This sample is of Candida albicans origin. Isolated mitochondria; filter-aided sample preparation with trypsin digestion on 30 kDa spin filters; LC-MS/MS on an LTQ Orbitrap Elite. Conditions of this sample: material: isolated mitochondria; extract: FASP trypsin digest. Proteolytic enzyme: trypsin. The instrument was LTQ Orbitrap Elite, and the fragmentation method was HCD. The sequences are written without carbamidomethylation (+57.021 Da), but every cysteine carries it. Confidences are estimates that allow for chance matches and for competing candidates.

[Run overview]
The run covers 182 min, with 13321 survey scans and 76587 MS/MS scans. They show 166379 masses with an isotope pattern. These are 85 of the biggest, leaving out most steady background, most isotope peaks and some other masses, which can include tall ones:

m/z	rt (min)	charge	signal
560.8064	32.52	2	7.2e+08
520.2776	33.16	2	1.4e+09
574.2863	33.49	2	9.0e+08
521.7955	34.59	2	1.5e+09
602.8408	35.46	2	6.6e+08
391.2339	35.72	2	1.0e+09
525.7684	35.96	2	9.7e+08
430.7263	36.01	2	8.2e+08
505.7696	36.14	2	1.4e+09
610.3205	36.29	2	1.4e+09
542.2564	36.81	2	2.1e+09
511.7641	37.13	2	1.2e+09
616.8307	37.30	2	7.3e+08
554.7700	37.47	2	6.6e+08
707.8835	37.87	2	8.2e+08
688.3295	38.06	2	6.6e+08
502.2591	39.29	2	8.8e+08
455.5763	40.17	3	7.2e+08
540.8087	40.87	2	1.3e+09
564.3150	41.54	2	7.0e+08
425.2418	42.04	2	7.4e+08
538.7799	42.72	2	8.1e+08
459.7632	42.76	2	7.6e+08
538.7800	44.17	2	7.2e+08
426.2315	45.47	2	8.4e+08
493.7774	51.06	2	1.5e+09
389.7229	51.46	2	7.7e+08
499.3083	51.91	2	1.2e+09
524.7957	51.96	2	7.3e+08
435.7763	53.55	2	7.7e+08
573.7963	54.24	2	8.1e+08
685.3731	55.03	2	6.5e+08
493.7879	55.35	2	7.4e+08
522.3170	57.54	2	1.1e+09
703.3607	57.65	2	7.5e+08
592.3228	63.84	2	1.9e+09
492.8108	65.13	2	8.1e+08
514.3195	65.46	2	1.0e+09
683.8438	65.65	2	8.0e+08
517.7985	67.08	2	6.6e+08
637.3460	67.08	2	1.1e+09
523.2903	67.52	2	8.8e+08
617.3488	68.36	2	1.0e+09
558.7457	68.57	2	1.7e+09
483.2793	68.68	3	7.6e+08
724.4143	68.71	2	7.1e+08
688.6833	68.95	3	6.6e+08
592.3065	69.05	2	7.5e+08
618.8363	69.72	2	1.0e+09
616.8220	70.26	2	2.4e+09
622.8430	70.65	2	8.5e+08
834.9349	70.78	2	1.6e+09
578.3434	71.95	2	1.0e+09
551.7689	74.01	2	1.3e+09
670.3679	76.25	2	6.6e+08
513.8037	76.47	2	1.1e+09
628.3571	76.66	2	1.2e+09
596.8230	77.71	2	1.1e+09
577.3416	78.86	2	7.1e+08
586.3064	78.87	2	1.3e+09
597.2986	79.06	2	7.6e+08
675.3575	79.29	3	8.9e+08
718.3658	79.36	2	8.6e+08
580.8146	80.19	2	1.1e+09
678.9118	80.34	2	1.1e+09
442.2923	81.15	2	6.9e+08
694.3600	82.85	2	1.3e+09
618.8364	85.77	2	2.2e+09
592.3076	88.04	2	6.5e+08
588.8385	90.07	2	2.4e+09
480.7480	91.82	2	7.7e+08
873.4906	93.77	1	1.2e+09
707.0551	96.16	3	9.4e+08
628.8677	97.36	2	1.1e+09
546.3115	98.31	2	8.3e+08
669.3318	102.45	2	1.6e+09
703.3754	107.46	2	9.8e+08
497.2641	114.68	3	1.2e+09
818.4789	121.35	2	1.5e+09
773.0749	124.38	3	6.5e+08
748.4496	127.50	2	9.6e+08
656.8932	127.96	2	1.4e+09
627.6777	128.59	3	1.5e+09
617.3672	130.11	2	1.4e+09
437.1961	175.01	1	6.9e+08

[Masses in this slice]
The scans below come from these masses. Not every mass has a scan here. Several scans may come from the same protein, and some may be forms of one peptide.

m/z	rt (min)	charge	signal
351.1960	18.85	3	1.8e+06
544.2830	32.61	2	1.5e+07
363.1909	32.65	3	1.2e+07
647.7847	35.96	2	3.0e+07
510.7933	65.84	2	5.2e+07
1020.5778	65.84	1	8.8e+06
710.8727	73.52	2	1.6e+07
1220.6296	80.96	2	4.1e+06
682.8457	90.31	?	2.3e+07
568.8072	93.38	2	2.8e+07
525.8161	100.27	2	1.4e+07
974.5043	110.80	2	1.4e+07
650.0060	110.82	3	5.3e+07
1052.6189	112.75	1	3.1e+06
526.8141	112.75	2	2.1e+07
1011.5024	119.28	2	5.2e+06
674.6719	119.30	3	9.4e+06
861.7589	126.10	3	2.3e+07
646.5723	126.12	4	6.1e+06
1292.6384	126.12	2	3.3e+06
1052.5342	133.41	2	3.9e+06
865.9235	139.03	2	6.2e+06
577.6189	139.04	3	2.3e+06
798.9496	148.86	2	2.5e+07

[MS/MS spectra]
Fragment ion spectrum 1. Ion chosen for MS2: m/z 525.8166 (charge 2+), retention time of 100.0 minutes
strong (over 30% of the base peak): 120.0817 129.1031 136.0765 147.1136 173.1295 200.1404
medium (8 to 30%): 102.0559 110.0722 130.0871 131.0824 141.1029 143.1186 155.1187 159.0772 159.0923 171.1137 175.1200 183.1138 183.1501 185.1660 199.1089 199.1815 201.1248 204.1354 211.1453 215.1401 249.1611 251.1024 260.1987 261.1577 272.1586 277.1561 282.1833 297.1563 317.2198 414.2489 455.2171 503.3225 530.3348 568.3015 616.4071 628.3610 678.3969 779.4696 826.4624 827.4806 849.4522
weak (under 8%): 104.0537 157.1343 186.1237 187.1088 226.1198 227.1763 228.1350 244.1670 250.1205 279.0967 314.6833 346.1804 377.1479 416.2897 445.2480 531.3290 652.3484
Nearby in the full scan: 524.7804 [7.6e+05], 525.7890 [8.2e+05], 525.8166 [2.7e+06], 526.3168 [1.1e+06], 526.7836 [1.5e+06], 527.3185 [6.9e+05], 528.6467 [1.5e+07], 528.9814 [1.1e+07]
Best candidate: TGLYLSVLGK
P(correct): 0.99
Peaks accounted for: y1-H2O = 129.1031, y1-NH3 = 130.0871, a2 = 131.0824, Imm-Y = 136.0765, y1 = 147.1136, b2 = 159.0772, y2-H2O = 186.1237, y2-NH3 = 187.1088, y2 = 204.1354, a3 = 244.1670, b3 = 272.1586, y3 = 317.2198, y4 = 416.2897, y5 = 503.3225, y6 = 616.4071, y7 = 779.4696

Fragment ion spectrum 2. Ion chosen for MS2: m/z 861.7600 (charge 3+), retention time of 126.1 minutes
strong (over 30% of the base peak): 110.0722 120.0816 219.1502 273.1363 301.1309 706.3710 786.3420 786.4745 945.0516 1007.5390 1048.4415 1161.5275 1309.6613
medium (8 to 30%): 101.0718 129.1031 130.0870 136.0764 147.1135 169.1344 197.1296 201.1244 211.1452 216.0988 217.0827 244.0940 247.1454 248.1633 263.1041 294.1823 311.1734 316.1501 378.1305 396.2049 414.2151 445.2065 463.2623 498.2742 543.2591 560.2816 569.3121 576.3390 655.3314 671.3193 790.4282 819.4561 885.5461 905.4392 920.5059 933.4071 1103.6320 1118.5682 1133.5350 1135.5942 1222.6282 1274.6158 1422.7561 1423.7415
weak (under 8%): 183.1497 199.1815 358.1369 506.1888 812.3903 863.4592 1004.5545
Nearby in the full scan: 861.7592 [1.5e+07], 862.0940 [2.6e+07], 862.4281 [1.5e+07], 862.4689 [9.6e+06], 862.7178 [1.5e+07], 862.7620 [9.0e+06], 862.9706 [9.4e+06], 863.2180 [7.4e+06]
Best candidate: HYLEQDFDLISSQSTLHAGFFK
P(correct): 0.99
Peaks accounted for: Imm-Q = 101.0718, Imm-H = 110.0722, Imm-F = 120.0816, y1-H2O = 129.1031, y1-NH3 = 130.0870, Imm-Y = 136.0764, y1 = 147.1135, internal IS = 201.1244, internal SQ = 216.0988, internal QD = 244.0940, internal DF = 263.1041, a2 = 273.1363, y2 = 294.1823, b2 = 301.1309, internal DFD = 378.1305, b3-H2O = 396.2049, b3 = 414.2151, y4 = 498.2742, internal QDFD = 506.1888, b4 = 543.2591, y5 = 569.3121, y12^2 = 655.3314, b5 = 671.3193, y6 = 706.3710, b6 = 786.3420, y7 = 819.4561, y8 = 920.5059, b7 = 933.4071, y9 = 1007.5390, b8 = 1048.4415, y10-NH3 = 1118.5682, a9 = 1133.5350, y10 = 1135.5942, b9 = 1161.5275, y11 = 1222.6282, b10 = 1274.6158, y12 = 1309.6613, y13 = 1422.7561

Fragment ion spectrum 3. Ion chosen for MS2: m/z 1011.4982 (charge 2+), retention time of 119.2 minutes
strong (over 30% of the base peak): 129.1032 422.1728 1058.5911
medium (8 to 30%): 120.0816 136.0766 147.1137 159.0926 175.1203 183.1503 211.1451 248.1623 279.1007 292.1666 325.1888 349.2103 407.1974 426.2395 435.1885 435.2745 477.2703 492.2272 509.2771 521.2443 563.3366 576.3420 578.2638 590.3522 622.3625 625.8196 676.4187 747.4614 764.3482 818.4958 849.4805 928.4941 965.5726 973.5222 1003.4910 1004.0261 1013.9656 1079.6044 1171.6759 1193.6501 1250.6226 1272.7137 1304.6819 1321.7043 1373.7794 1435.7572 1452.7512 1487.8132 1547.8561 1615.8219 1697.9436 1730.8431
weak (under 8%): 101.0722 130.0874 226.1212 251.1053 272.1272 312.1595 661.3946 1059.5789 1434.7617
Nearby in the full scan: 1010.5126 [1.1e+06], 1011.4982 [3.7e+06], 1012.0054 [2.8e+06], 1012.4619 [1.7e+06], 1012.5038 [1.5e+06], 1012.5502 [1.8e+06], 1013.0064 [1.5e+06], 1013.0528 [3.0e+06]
Best candidate: YKDYMQNNFAAIQFLR
P(correct): 0.90
Peaks accounted for: Imm-Q = 101.0722, Imm-F = 120.0816, Imm-Y = 136.0766, y1 = 175.1203, b2 = 292.1666, b3 = 407.1974, y3 = 435.2745, y4 = 563.3366, y5 = 676.4187, y6 = 747.4614, y7 = 818.4958, y8 = 965.5726, y9 = 1079.6044, y10 = 1193.6501, y11-NH3 = 1304.6819, y11 = 1321.7043, y12 = 1452.7512, y13 = 1615.8219, y14 = 1730.8431

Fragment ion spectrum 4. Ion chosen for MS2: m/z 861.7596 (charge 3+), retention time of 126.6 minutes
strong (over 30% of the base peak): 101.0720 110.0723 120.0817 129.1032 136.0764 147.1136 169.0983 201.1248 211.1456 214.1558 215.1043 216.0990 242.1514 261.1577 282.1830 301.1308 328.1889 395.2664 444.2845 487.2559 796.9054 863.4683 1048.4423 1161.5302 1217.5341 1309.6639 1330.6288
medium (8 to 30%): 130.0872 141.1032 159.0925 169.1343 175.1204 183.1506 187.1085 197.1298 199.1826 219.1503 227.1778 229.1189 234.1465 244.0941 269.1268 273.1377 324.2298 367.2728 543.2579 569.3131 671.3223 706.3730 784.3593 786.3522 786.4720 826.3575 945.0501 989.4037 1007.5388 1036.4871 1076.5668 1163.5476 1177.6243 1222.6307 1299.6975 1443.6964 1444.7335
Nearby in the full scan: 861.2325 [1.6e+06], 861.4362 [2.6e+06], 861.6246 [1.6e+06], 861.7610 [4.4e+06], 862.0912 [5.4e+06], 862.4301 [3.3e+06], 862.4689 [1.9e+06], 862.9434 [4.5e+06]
The same precursor as scan 2. The peaks in common include scan 2's b8, b9, y1, y5, y6, y9, y11 and y12.
Best candidate: HYLEQDFDLISSQSTLHAGFFK
P(correct): 0.99
Peaks accounted for: Imm-Q = 101.0720, Imm-H = 110.0723, Imm-F = 120.0817, y1-H2O = 129.1032, y1-NH3 = 130.0872, Imm-Y = 136.0764, y1 = 147.1136, a2 = 273.1377, b2 = 301.1308, b4 = 543.2579, y5 = 569.3131, b5 = 671.3223, y6 = 706.3730, b6 = 786.3522, y9 = 1007.5388, b8 = 1048.4423, b9 = 1161.5302, y11 = 1222.6307, y12 = 1309.6639

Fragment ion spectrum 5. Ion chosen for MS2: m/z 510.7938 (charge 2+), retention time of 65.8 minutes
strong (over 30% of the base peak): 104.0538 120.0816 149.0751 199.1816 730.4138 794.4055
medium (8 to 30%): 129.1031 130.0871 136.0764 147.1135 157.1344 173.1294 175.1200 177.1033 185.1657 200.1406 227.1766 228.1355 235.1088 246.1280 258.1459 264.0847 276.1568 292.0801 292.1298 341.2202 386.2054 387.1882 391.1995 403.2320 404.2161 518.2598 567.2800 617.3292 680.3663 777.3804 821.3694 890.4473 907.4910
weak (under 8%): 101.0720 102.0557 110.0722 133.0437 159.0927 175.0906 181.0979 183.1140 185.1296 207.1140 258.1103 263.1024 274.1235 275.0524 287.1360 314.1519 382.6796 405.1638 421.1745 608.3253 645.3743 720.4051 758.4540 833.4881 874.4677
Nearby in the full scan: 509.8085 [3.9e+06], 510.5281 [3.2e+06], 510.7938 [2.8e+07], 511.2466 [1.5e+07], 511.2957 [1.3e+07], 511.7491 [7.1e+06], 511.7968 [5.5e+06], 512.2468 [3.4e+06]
Best candidate: LLNLYQEK
P(correct): 0.99
Peaks accounted for: Imm-Q = 101.0720, Imm-E = 102.0557, y1-H2O = 129.1031, y1-NH3 = 130.0871, Imm-Y = 136.0764, y1 = 147.1135, a2 = 199.1816, internal LN-CO = 200.1406, b2 = 227.1766, internal LN = 228.1355, internal QE = 258.1103, y2-H2O = 258.1459, y2 = 276.1568, internal YQ = 292.1298, b3 = 341.2202, y3-H2O = 386.2054, y3-NH3 = 387.1882, internal NLY = 391.1995, y3 = 404.2161, internal YQE = 421.1745, y4 = 567.2800, y5 = 680.3663, y6-NH3 = 777.3804, y6 = 794.4055, b7 = 874.4677, y7 = 907.4910
Probably co-isolated: MCLVDVER [z=2] - y1 = 175.1200, b2 = 292.0801, y3 = 403.2320, b3 = 405.1638, y4 = 518.2598, y5 = 617.3292, y6 = 730.4138, y7 = 890.4473

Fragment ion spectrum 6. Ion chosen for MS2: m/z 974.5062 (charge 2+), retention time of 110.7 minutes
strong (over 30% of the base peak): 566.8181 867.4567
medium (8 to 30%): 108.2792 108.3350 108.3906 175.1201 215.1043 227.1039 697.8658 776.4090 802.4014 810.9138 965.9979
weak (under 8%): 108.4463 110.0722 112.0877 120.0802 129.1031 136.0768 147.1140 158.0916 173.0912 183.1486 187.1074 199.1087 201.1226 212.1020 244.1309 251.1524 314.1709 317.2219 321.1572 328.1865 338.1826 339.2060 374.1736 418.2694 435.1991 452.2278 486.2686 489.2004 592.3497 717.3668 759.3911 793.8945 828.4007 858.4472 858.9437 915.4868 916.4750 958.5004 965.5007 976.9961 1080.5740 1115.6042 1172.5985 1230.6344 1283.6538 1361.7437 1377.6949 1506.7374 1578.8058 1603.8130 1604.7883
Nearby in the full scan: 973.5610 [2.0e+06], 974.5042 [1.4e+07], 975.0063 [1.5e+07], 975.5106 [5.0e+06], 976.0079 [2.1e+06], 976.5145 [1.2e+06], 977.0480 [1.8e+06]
Best candidate: VDIPEFDSLRPNINYR
P(correct): 0.99
Peaks accounted for: Imm-R-NH3 = 112.0877, Imm-F = 120.0802, Imm-Y = 136.0768, y1-NH3 = 158.0916, y1 = 175.1201, a2 = 187.1074, internal PE-CO = 199.1087, internal SL = 201.1226, internal PN = 212.1020, b2 = 215.1043, internal PE = 227.1039, y2-NH3 = 321.1572, b3 = 328.1865, y2 = 338.1826, internal PEF = 374.1736, y3-NH3 = 435.1991, y3 = 452.2278, internal PEFD = 489.2004, y9^2 = 566.8181, y11^2 = 697.8658, y6 = 776.4090, y13-NH3^2 = 802.4014, y13^2 = 810.9138, y14-H2O^2 = 858.4472, y14-NH3^2 = 858.9437, y14^2 = 867.4567, y7-NH3 = 915.4868, precursor-H2O^2 = 965.5007, precursor-NH3^2 = 965.9979, y9-NH3 = 1115.6042, b10 = 1172.5985, y10-NH3 = 1230.6344, y11-NH3 = 1377.6949, y12-NH3 = 1506.7374

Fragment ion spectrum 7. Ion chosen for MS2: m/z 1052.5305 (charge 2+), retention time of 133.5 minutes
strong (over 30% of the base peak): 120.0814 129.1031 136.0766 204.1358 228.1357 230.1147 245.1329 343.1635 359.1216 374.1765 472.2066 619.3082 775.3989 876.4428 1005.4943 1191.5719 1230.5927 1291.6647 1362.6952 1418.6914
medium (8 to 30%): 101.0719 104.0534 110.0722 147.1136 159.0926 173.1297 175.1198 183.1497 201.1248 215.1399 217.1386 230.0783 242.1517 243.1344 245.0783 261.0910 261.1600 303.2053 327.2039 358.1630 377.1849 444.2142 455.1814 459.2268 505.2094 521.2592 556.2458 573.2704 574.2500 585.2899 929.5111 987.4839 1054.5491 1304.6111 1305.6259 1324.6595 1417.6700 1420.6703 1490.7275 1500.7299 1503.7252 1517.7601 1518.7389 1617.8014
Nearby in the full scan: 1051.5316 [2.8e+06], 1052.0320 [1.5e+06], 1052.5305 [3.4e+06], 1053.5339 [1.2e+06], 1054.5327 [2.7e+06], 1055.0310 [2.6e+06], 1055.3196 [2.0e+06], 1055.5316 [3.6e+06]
Best candidate: LNDEIVNLWETGVNSDVGK via the M+2 peak
P(correct): 0.99
Peaks accounted for: y1-H2O = 129.1031, y1 = 147.1136, Imm-W = 159.0926, y2 = 204.1358, b2 = 228.1357, y3 = 303.2053, internal IVN = 327.2039, b3 = 343.1635, internal DEI = 358.1630, internal NDE = 359.1216, a4 = 444.2142, b4-NH3 = 455.1814, b4 = 472.2066, b5 = 585.2899, y6 = 619.3082, y8 = 775.3989, y9 = 876.4428, y10-H2O = 987.4839, y10 = 1005.4943, y11 = 1191.5719, y13 = 1418.6914, y14-NH3 = 1500.7299, y14 = 1517.7601

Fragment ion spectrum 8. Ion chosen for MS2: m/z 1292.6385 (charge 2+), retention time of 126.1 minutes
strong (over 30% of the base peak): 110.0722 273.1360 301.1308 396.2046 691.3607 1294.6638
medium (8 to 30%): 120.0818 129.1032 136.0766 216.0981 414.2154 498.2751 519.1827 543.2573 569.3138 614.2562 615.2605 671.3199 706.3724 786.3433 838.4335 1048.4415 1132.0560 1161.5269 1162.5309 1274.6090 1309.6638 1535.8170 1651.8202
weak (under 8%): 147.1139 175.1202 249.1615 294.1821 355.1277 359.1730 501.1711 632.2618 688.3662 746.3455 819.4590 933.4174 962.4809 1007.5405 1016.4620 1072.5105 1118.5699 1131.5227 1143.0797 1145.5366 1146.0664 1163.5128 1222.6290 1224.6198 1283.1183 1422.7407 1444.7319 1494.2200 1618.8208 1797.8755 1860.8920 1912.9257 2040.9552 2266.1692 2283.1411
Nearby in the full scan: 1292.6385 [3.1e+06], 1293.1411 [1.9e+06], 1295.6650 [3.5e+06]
Best candidate: HYLEQDFDLISSQSTLHAGFFK via the M+1 peak
P(correct): 0.99
Peaks accounted for: Imm-H = 110.0722, Imm-F = 120.0818, y1-H2O = 129.1032, Imm-Y = 136.0766, y1 = 147.1139, internal SQ = 216.0981, a2 = 273.1360, y2 = 294.1821, b2 = 301.1308, b3-H2O = 396.2046, b3 = 414.2154, y4 = 498.2751, b4 = 543.2573, y5 = 569.3138, b5 = 671.3199, y6 = 706.3724, b6 = 786.3433, y7 = 819.4590, b7 = 933.4174, y9 = 1007.5405, b8 = 1048.4415, y10-NH3 = 1118.5699, b20^2 = 1145.5366, b9 = 1161.5269, b9 M+1 = 1162.5309, y11 = 1222.6290, b10 = 1274.6090, precursor-H2O^2 = 1283.1183, y12 = 1309.6638, y13 = 1422.7407, y14 = 1535.8170, b16-NH3 = 1860.8920, y17 = 1912.9257, y20 = 2283.1411

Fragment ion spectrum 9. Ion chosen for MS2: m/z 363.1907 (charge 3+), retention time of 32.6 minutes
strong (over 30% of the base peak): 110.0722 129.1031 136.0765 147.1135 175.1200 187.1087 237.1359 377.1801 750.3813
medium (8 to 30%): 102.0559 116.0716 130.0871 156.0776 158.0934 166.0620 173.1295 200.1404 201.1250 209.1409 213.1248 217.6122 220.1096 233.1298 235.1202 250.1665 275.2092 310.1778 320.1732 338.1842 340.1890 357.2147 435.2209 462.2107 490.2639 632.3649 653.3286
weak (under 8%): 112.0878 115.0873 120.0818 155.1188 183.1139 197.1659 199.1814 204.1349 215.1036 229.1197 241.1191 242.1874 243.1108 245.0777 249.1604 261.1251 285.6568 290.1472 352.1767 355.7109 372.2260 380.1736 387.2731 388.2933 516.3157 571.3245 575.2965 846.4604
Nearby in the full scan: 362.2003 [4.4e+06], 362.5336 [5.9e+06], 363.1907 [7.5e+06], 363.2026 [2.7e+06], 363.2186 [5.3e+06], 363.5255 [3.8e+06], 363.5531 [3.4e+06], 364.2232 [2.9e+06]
Best candidate: TVHPYLSDR
P(correct): 0.99
Peaks accounted for: Imm-H = 110.0722, Imm-R-NH3 = 112.0878, Imm-Y = 136.0765, y1-NH3 = 158.0934, a2 = 173.1295, y1 = 175.1200, b2-H2O = 183.1139, b2 = 201.1250, internal VH-CO = 209.1409, internal PY-CO = 233.1298, internal HP = 235.1202, internal VH = 237.1359, internal PY = 261.1251, y2 = 290.1472, b3-H2O = 320.1732, b3 = 338.1842, y3 = 377.1801, y7-H2O^2 = 435.2209, y4 = 490.2639, y5 = 653.3286, y6 = 750.3813
Probably co-isolated: KLDVDEIKK [z=3] - y1 = 147.1135, b2 = 242.1874, y2 = 275.2092, b3 = 357.2147, y3 = 388.2933, y5 = 632.3649, y7 = 846.4604

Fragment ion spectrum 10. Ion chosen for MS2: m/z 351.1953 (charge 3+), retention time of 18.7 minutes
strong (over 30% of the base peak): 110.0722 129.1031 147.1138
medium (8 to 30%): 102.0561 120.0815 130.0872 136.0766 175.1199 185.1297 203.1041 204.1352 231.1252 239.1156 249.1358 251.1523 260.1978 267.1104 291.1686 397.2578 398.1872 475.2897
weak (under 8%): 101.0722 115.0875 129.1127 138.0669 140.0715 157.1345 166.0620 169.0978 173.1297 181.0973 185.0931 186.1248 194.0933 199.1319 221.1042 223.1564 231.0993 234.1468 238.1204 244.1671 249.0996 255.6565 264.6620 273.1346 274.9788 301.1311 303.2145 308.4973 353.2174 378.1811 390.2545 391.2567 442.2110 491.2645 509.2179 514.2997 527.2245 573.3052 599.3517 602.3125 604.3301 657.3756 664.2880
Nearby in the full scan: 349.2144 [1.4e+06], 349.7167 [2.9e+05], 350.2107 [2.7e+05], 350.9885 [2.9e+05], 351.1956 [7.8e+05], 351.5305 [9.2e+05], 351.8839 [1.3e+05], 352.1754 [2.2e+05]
Best candidate: KHEPYHLK
P(correct): 0.95
Peaks accounted for: Imm-E = 102.0561, Imm-H = 110.0722, y1-H2O = 129.1031, y1-NH3 = 130.0872, Imm-Y = 136.0766, y1 = 147.1138, y3^2 = 199.1319, b4-NH3^2 = 238.1204, b2-NH3 = 249.1358, y2 = 260.1978, y7^3 = 308.4973, b3-NH3 = 378.1811, y3 = 397.2578, internal PYH = 398.1872, internal HEPY = 527.2245, y5 = 657.3756

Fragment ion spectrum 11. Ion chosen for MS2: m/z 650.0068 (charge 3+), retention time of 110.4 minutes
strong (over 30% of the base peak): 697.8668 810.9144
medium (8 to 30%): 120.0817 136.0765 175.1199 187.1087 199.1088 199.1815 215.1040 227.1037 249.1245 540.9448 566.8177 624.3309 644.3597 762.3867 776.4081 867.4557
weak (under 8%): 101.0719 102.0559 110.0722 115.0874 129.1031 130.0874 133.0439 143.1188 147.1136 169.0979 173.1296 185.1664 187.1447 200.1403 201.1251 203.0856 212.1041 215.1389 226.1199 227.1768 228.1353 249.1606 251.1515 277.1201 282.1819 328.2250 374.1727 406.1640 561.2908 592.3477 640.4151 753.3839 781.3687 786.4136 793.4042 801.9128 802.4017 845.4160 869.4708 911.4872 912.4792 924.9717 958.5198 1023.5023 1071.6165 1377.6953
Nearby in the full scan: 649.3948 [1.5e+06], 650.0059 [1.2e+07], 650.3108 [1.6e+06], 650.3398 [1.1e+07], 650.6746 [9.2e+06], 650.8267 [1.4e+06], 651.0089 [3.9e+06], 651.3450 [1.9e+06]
The same neutral mass as scan 6, at another charge and at about the same time. Recurring here: that scan's b2, y1, y6, y9^2, y11^2, y13^2 and y14^2.
Best candidate: VDIPEFDSLRPNINYR
P(correct): 0.99
Peaks accounted for: Imm-E = 102.0559, Imm-F = 120.0817, Imm-Y = 136.0765, internal SL-CO = 173.1296, y1 = 175.1199, a2 = 187.1087, internal PE-CO = 199.1088, internal NI-CO = 200.1403, internal SL = 201.1251, internal PN = 212.1041, b2 = 215.1040, internal PE = 227.1037, internal NI = 228.1353, internal EF-CO = 249.1245, internal EF = 277.1201, internal PEF = 374.1727, y13^3 = 540.9448, y9^2 = 566.8177, y10^2 = 624.3309, y11^2 = 697.8668, y12-H2O^2 = 753.3839, y12^2 = 762.3867, y6 = 776.4081, y13-H2O^2 = 801.9128, y13-NH3^2 = 802.4017, y13^2 = 810.9144, y14^2 = 867.4557, y15^2 = 924.9717, y11-NH3 = 1377.6953

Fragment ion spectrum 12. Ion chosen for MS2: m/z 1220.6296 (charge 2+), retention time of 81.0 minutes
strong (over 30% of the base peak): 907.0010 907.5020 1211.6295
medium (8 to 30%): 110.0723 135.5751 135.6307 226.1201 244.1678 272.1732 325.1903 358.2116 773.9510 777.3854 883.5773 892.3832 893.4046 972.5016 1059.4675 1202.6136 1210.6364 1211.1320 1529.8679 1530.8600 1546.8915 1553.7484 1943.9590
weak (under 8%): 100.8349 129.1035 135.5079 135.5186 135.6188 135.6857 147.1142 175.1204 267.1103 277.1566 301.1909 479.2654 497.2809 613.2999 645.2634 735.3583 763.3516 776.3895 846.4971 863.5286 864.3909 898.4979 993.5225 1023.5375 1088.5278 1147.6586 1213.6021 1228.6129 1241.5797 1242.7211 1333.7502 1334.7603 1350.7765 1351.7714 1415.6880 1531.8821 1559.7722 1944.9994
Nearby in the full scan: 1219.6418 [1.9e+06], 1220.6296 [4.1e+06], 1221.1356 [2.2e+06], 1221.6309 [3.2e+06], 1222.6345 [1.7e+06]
Best candidate: unknown

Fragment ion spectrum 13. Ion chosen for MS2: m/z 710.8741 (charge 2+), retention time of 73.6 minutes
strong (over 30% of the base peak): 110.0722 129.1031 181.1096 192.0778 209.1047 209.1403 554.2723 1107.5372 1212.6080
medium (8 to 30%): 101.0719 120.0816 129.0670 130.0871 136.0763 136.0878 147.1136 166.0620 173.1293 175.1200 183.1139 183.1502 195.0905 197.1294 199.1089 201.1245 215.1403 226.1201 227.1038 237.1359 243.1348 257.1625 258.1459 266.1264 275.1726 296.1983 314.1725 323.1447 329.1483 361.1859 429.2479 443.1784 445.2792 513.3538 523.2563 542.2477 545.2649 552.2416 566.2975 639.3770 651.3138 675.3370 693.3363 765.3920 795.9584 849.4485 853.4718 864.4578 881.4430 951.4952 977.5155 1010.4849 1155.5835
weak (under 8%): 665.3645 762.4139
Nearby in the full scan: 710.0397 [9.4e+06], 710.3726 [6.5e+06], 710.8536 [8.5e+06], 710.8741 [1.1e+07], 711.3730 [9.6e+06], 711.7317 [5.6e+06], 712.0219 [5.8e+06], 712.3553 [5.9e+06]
Best candidate: ISLPETDVYQQK
P(correct): 0.99
Peaks accounted for: Imm-Q = 101.0719, y1-H2O = 129.1031, y1-NH3 = 130.0871, Imm-Y = 136.0763, y1 = 147.1136, a2 = 173.1293, b2-H2O = 183.1139, b2 = 201.1245, y2-H2O = 257.1625, y2-NH3 = 258.1459, y2 = 275.1726, b3-H2O = 296.1983, internal PETD = 443.1784, internal PETDV = 542.2477, y9-H2O^2 = 545.2649, y9^2 = 554.2723, y4 = 566.2975, y5 = 665.3645, y7 = 881.4430, y8 = 1010.4849, y9 = 1107.5372

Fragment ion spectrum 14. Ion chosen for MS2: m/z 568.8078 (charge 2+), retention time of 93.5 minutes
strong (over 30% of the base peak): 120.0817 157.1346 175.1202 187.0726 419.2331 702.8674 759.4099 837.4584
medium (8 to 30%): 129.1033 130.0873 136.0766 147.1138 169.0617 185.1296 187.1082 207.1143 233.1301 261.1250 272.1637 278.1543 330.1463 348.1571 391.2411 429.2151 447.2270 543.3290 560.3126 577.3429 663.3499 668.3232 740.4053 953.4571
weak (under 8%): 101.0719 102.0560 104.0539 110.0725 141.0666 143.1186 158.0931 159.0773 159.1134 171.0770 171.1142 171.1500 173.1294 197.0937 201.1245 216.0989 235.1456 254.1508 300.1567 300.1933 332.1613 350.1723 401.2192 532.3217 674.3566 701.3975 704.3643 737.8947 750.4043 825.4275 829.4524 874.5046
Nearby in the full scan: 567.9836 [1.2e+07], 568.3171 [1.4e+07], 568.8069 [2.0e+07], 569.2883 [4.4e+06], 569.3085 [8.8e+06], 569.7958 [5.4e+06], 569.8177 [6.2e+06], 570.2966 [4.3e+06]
Best candidate: EGLPYSVIMK
P(correct): 0.99
Peaks accounted for: a1 = 102.0560, Imm-M = 104.0539, y1-H2O = 129.1033, y1-NH3 = 130.0873, Imm-Y = 136.0766, y1 = 147.1138, a2 = 159.0773, b2-H2O = 169.0617, b2 = 187.0726, y2-NH3 = 261.1250, a3 = 272.1637, y2 = 278.1543, b3 = 300.1567, internal SVI = 300.1933, internal PYS-H2O = 330.1463, internal YSV-H2O = 332.1613, internal PYS = 348.1571, internal YSV = 350.1723, y3 = 391.2411, y7^2 = 419.2331, internal PYSV = 447.2270, y5-NH3 = 560.3126, y5 = 577.3429, y6 = 740.4053, y7 = 837.4584

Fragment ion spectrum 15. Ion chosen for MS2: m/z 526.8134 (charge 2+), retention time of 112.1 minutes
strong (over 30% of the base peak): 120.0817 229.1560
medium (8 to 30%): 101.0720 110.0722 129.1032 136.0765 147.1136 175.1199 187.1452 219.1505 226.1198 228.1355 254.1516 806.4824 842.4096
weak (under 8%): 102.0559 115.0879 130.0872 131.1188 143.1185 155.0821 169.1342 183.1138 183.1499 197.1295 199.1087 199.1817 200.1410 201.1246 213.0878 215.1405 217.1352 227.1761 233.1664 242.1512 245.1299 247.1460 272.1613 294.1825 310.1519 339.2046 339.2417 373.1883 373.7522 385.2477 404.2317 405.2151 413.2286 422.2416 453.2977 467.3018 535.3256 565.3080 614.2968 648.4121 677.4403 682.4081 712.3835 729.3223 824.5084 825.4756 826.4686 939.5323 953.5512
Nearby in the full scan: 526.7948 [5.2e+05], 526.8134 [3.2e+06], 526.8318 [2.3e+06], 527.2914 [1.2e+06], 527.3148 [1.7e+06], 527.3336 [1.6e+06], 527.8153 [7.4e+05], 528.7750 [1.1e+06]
Best candidate: VFGTLLQFK
P(correct): 0.99
Peaks accounted for: Imm-Q = 101.0720, Imm-F = 120.0817, y1-H2O = 129.1032, y1-NH3 = 130.0872, y1 = 147.1136, a2 = 219.1505, b2 = 247.1460, internal GTL-H2O = 254.1516, internal GTL = 272.1613, y2 = 294.1825, internal GTLL = 385.2477, y3-H2O = 404.2317, b4 = 405.2151, y3 = 422.2416, y4 = 535.3256, y5 = 648.4121, y7 = 806.4824, y8 = 953.5512

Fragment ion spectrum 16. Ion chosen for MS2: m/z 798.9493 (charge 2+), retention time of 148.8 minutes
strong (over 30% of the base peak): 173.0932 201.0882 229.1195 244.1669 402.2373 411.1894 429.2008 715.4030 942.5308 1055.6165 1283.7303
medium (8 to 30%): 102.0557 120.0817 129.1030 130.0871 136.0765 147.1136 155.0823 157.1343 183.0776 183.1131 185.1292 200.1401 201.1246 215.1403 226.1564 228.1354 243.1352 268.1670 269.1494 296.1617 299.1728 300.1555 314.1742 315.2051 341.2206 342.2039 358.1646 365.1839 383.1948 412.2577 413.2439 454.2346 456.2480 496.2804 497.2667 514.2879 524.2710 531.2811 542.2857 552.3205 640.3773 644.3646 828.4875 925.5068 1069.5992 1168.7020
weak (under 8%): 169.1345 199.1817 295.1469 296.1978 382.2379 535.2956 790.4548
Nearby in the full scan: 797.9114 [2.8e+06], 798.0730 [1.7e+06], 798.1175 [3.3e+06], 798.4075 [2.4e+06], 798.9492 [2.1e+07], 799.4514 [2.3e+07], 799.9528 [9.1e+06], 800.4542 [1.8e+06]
Best candidate: EAIDLLNLAIESAPK
P(correct): 0.99
Peaks accounted for: a1 = 102.0557, y1-H2O = 129.1030, y1-NH3 = 130.0871, y1 = 147.1136, internal AI-CO = 157.1343, a2 = 173.0932, b2-H2O = 183.0776, internal AI = 185.1292, internal LN-CO = 200.1401, b2 = 201.0882, internal ID-CO = 201.1246, internal IE-CO = 215.1403, y2-H2O = 226.1564, internal LN = 228.1354, internal ID = 229.1195, internal IE = 243.1352, y2 = 244.1669, b3-H2O = 296.1617, internal NLA = 299.1728, internal AID = 300.1555, b3 = 314.1742, y3 = 315.2051, internal LLN = 341.2206, internal IDL = 342.2039, y4 = 402.2373, b4-H2O = 411.1894, internal LNLA = 412.2577, internal AIDL = 413.2439, b4 = 429.2008, internal DLLN = 456.2480, a5 = 514.2879, b5-H2O = 524.2710, y5 = 531.2811, b5 = 542.2857, y6 = 644.3646, y7 = 715.4030, y8 = 828.4875, y9-NH3 = 925.5068, y9 = 942.5308, y10 = 1055.6165, y11 = 1168.7020, y12 = 1283.7303

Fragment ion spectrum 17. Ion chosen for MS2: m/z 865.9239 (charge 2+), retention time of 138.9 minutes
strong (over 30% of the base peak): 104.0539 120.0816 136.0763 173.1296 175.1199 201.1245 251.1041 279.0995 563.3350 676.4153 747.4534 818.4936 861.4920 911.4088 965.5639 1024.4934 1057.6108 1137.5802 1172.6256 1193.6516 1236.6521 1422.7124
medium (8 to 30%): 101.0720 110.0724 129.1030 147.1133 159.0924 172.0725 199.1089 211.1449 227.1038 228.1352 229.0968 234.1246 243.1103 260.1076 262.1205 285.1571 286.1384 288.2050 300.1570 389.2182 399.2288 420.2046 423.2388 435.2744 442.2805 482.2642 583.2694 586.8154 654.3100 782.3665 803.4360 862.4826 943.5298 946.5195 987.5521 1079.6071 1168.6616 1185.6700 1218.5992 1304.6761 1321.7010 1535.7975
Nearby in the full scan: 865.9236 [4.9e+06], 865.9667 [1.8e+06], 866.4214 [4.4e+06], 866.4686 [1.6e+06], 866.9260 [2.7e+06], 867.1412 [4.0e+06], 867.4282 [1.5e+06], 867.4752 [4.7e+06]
Relative to scan 3, this peptide measures about 291.15 Da lighter. The peaks in common include that scan's y4, y5, y6, y7, y8, y9, y10 and y11.
Best candidate: DYMQNNFAAIQFLR
P(correct): 0.99
Peaks accounted for: Imm-Q = 101.0720, Imm-M = 104.0539, Imm-F = 120.0816, Imm-Y = 136.0763, y1 = 175.1199, a2 = 251.1041, b2 = 279.0995, y2 = 288.2050, internal IQF = 389.2182, y3 = 435.2744, y4 = 563.3350, y5 = 676.4153, y6 = 747.4534, y7 = 818.4936, y8 = 965.5639, y9 = 1079.6071, y10 = 1193.6516, y11-NH3 = 1304.6761, y11 = 1321.7010

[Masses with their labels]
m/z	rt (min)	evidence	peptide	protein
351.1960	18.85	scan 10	KHEPYHLK	RMD9
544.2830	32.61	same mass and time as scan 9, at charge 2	TVHPYLSDR	RMD9
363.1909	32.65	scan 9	TVHPYLSDR	RMD9
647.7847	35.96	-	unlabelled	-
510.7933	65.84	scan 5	LLNLYQEK	RMD9
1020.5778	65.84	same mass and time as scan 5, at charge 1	LLNLYQEK	RMD9
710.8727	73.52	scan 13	ISLPETDVYQQK	RMD9
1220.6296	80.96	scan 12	unlabelled	-
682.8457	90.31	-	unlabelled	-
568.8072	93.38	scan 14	EGLPYSVIMK	RMD9
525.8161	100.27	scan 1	TGLYLSVLGK	RMD9
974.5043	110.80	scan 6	VDIPEFDSLRPNINYR	RMD9
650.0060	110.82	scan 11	VDIPEFDSLRPNINYR	RMD9
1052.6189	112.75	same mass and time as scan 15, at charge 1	VFGTLLQFK	RMD9
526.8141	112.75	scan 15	VFGTLLQFK	RMD9
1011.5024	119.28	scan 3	YKDYMQNNFAAIQFLR	RMD9
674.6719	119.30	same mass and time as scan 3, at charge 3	YKDYMQNNFAAIQFLR	RMD9
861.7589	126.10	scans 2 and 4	HYLEQDFDLISSQSTLHAGFFK	RMD9
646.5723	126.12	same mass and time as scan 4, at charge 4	HYLEQDFDLISSQSTLHAGFFK	RMD9
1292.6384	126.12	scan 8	HYLEQDFDLISSQSTLHAGFFK via the M+1 peak	RMD9
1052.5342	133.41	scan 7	LNDEIVNLWETGVNSDVGK via the M+2 peak	RMD9
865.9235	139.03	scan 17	DYMQNNFAAIQFLR	RMD9
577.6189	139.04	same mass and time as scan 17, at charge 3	DYMQNNFAAIQFLR	RMD9
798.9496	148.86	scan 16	EAIDLLNLAIESAPK	RMD9

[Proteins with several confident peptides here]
- Scans 1, 2, 3, 4, 5, 6, 7, 8, 9, 10, 11, 13, 14, 15, 16 and 17: 13 peptides of RNA-binding protein RMD9, mitochondrial (RMD9, Q5A2V2). These scans cover residues 70-81, 89-96, 203-230, 269-277, 343-352, 383-404, 416-430, 454-461, 529-554 and 583-598 of its 613 residues.